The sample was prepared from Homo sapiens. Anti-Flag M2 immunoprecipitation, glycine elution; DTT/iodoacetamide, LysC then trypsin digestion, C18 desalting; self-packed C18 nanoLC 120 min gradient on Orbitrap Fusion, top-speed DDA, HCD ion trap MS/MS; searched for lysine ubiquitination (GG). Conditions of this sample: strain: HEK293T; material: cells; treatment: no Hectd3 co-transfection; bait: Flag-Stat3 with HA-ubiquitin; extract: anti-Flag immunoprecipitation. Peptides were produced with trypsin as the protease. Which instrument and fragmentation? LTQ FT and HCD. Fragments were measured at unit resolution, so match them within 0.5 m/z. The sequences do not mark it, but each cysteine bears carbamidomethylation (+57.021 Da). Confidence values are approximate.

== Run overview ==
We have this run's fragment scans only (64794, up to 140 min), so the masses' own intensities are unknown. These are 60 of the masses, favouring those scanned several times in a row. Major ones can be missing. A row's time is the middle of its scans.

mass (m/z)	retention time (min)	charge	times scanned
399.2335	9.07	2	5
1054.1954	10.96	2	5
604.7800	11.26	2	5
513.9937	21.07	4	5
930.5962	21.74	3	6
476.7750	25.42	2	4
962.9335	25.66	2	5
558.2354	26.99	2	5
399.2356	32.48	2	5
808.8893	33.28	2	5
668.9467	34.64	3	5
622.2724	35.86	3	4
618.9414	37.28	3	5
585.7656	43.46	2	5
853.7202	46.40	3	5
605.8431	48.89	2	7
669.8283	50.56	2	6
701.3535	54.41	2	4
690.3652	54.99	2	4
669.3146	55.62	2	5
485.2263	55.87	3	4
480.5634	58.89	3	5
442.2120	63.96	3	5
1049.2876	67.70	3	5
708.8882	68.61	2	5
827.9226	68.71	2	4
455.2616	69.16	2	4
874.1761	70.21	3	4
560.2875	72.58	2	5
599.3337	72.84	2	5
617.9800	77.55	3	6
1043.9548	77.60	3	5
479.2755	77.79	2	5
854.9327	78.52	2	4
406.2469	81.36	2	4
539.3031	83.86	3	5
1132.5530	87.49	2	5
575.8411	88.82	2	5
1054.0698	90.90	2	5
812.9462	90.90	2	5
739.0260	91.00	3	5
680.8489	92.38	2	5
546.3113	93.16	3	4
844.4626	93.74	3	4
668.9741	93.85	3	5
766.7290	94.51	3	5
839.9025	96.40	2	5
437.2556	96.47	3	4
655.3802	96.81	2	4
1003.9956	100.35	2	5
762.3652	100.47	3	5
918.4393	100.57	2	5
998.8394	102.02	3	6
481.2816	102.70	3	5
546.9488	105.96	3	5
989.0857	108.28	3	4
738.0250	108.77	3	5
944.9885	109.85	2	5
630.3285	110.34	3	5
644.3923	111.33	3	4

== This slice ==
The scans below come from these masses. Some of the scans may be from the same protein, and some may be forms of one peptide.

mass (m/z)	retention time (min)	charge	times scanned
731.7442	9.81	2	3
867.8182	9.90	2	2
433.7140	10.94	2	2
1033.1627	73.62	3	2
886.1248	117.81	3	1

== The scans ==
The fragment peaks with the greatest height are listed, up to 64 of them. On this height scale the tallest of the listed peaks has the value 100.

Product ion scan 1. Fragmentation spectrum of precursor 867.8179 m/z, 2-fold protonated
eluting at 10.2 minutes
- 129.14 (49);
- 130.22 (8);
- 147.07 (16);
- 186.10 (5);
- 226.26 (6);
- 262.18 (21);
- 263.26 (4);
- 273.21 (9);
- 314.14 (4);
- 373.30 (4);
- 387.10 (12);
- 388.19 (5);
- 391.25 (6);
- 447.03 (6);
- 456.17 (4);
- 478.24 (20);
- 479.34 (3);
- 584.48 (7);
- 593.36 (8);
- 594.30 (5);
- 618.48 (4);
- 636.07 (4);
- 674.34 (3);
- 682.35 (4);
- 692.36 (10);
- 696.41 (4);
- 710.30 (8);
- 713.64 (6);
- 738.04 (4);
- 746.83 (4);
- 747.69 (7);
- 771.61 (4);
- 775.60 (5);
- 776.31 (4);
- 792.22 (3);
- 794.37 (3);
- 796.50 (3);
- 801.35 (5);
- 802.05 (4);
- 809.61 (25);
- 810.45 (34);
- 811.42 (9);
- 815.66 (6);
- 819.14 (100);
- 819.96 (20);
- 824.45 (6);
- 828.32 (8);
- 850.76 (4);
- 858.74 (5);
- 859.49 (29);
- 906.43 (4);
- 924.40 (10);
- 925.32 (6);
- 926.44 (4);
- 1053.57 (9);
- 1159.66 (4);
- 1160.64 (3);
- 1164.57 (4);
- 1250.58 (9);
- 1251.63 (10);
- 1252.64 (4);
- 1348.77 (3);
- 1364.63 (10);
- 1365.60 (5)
Interpreted peaks:
147.07	y(1) +K
262.18	y(2) +D
391.25	y(3) +E
478.24	y(4) +S
593.36	y(5) +D
809.61	y(7) +SE
924.40	y(8) +D
1053.57	y(9) +E
824.45	y(14)(2+)
273.21	b(3) +SGK
387.10	b(4) +N
682.35	b(6) +S(ph)Q
129.14	y(1)-H2O
373.30	y(3)-H2O
906.43	y(8)-H2O
1164.57	y(10)-NH3
1250.58	y(11)-H3PO4
1364.63	y(12)-H3PO4
746.83	y(13)-H3PO4(2+)
775.60	y(14)-H3PO4(2+)
456.17	b(5)-H3PO4
584.48	b(6)-H3PO4
794.37	b(7)-NH3
828.32	b(8)-H3PO4
1159.66	b(11)-H3PO4
819.14	precursor-H3PO4(2+)
479.34	y(4) M+1
925.32	y(8) M+1
1160.64	b(11)-H3PO4 M+1
1365.60	y(12)-H3PO4 M+1
Shortlist:
1) SGKNS(ph)QEDSEDSEDK, 0.98
Protein: Nuclear ubiquitous casein and cyclin-dependent kinase substrate 1 (NUCKS1, Q9H1E3)

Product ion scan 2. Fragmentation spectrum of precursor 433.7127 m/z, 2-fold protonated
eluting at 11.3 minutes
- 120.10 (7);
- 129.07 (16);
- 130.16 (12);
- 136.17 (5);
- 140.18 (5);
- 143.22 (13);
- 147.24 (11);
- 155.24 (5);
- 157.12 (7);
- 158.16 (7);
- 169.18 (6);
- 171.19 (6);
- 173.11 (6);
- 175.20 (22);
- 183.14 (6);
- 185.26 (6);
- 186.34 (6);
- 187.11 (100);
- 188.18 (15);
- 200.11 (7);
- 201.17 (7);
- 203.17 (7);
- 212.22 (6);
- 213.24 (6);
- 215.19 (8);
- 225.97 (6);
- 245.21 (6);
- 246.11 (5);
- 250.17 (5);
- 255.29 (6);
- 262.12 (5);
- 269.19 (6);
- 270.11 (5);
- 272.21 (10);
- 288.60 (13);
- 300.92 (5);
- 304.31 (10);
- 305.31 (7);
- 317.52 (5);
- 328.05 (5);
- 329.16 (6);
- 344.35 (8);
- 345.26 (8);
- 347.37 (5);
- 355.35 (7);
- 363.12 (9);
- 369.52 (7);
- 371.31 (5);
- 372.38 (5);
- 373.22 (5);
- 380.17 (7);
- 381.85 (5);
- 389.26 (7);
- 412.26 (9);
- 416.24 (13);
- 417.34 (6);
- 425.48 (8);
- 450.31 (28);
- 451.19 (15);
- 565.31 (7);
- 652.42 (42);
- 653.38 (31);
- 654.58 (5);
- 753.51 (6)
Interpreted peaks:
175.20	y(1) +R
262.12	y(2) +S
363.12	y(3) +T
450.31	y(4) +S
565.31	y(5) +D
652.42	y(6) +S
215.19	b(2) +TI
157.12	y(1)-H2O
245.21	y(2)-NH3
187.11	a(2)
389.26	a(4)
Shortlist:
1) TISDSTSR, 0.99
Protein: Zinc finger CCCH domain-containing protein 13 (ZC3H13, Q5T200)

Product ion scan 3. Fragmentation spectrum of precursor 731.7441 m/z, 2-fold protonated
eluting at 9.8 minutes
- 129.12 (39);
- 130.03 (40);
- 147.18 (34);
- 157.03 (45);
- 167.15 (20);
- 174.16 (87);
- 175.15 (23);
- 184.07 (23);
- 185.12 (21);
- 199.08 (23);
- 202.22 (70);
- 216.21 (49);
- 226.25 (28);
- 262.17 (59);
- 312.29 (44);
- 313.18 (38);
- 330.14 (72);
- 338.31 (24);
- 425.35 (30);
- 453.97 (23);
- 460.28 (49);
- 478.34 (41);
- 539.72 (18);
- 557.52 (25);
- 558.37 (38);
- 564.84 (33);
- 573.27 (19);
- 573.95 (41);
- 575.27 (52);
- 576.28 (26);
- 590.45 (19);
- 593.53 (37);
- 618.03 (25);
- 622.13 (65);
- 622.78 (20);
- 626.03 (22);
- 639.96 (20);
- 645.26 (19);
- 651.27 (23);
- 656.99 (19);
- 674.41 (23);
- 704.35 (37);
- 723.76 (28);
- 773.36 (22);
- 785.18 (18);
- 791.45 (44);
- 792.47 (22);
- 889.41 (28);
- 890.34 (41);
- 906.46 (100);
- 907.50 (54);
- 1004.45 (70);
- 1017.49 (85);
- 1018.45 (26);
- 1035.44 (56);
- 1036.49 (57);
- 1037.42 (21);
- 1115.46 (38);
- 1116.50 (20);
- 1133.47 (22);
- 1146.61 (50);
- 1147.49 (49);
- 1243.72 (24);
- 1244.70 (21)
Interpreted peaks:
147.18	y(1) +K
262.17	y(2) +D
558.37	y(4) +S(ph)E
889.41	y(7) +SED
1004.45	y(8) +D
1133.47	y(9) +E
202.22	b(2) +NS
330.14	b(3) +Q
129.12	y(1)-H2O
460.28	y(4)-H3PO4
575.27	y(5)-H3PO4
704.35	y(6)-H3PO4
785.18	y(6)-NH3
791.45	y(7)-H3PO4
906.46	y(8)-H3PO4
453.97	y(8)-H3PO4(2+)
1035.44	y(9)-H3PO4
626.03	y(11)-H3PO4(2+)
184.07	b(2)-H2O
312.29	b(3)-H2O
773.36	b(7)-NH3
174.16	a(2)
576.28	y(5)-H3PO4 M+1
792.47	y(7)-H3PO4 M+1
907.50	y(8)-H3PO4 M+1
Shortlist:
1) NSQEDSEDS(ph)EDK, 0.65
2) NSQEDS(ph)EDSEDK, 0.30
Too few site-determining ions to place the modification firmly.
Protein: Nuclear ubiquitous casein and cyclin-dependent kinase substrate 1 (NUCKS1, Q9H1E3)

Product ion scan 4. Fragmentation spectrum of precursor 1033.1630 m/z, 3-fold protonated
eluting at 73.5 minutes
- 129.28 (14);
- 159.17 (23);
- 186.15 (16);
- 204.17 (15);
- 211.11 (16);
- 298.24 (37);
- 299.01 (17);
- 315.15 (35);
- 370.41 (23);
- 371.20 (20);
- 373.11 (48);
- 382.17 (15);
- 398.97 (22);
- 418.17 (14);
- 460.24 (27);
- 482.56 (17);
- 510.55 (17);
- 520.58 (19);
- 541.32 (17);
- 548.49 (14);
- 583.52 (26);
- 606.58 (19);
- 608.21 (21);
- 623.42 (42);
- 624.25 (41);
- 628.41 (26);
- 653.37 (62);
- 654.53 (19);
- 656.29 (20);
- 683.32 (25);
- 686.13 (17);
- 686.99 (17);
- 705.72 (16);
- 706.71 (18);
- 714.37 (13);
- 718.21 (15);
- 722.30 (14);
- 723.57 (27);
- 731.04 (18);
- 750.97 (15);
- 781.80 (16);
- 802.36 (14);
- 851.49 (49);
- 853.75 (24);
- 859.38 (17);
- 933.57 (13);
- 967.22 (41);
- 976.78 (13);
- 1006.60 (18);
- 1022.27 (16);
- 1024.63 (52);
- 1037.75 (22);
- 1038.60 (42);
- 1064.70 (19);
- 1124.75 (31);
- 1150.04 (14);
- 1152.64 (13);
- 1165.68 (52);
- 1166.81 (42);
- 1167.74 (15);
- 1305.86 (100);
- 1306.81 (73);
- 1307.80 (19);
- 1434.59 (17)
Interpreted peaks: -
Shortlist: unassigned

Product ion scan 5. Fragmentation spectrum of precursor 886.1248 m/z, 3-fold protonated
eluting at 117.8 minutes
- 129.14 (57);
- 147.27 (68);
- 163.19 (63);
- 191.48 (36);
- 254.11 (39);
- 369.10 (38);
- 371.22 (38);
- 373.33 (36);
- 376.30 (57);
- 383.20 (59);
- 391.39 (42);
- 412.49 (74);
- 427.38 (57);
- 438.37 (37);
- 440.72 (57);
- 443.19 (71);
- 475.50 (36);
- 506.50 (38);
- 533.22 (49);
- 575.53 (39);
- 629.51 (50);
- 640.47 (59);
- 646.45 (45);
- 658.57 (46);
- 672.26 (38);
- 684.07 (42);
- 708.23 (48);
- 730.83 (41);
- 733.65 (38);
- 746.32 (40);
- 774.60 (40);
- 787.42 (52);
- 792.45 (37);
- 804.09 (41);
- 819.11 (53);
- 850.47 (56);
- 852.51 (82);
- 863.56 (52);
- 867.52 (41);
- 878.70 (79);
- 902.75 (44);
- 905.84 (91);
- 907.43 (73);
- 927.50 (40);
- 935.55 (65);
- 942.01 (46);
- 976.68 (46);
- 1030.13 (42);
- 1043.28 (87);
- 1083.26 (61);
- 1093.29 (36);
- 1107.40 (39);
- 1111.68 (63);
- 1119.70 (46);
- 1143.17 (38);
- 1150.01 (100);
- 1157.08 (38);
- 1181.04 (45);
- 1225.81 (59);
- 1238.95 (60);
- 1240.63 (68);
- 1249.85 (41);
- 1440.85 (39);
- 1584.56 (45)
Interpreted peaks: -
Shortlist: no peptide assigned

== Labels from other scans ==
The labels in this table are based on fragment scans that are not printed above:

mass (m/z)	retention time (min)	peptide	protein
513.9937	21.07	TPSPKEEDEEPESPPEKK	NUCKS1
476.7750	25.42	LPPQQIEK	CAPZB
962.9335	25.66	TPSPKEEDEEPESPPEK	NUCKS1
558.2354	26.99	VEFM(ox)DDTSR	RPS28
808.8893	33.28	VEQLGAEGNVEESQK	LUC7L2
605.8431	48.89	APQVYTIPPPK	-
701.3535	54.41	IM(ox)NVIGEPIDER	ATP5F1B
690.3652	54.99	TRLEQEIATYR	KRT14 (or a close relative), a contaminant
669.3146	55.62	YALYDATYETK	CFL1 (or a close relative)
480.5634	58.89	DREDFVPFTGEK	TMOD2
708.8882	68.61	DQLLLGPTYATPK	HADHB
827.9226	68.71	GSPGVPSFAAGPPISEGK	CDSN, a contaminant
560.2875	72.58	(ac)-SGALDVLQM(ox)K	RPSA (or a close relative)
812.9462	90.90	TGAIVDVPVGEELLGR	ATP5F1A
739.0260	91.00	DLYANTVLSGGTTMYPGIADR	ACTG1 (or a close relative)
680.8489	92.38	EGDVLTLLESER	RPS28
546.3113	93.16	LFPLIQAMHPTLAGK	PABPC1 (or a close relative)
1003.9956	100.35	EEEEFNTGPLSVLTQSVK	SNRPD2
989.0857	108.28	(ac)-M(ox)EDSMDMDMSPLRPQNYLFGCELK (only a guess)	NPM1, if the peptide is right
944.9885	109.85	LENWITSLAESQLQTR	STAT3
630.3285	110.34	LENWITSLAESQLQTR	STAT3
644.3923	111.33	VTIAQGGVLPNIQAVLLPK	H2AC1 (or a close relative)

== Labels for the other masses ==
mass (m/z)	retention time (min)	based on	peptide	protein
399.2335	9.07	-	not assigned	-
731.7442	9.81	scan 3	NSQEDSEDS(ph)EDK (site uncertain)	NUCKS1
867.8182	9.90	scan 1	SGKNS(ph)QEDSEDSEDK	NUCKS1
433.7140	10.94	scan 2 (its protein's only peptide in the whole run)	TISDSTSR	ZC3H13 (rests on one peptide)
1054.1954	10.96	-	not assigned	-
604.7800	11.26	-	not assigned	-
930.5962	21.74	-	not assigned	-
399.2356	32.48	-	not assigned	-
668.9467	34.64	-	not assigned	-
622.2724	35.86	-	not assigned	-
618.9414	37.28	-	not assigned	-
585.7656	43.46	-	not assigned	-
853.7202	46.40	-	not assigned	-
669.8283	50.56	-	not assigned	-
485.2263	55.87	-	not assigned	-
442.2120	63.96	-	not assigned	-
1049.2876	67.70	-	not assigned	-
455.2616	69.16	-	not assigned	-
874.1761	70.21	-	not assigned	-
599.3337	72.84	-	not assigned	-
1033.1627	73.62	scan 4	not assigned	-
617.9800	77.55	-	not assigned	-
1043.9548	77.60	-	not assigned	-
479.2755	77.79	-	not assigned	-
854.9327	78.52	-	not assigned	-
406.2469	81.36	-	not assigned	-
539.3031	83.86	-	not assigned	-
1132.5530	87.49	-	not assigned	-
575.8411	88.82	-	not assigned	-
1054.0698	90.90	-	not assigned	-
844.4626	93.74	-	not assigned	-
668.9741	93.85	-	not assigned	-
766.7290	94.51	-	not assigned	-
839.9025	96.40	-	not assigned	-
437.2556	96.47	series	probably a PEG-type polymer or detergent, in a series 44.026 Da apart in neutral mass	-
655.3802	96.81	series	probably a PEG-type polymer or detergent, in a series 44.026 Da apart in neutral mass	-
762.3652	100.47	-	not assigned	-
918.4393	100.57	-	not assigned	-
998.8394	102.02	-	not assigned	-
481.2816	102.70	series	probably a PEG-type polymer or detergent, in a series 44.026 Da apart in neutral mass	-
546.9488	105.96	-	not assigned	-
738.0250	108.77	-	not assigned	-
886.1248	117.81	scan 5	not assigned	-

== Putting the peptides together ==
- Scans 1 and 3: 2 peptides of Nuclear ubiquitous casein and cyclin-dependent kinase substrate 1 (NUCKS1, Q9H1E3). These scans cover residues 50-64 of its 243 residues.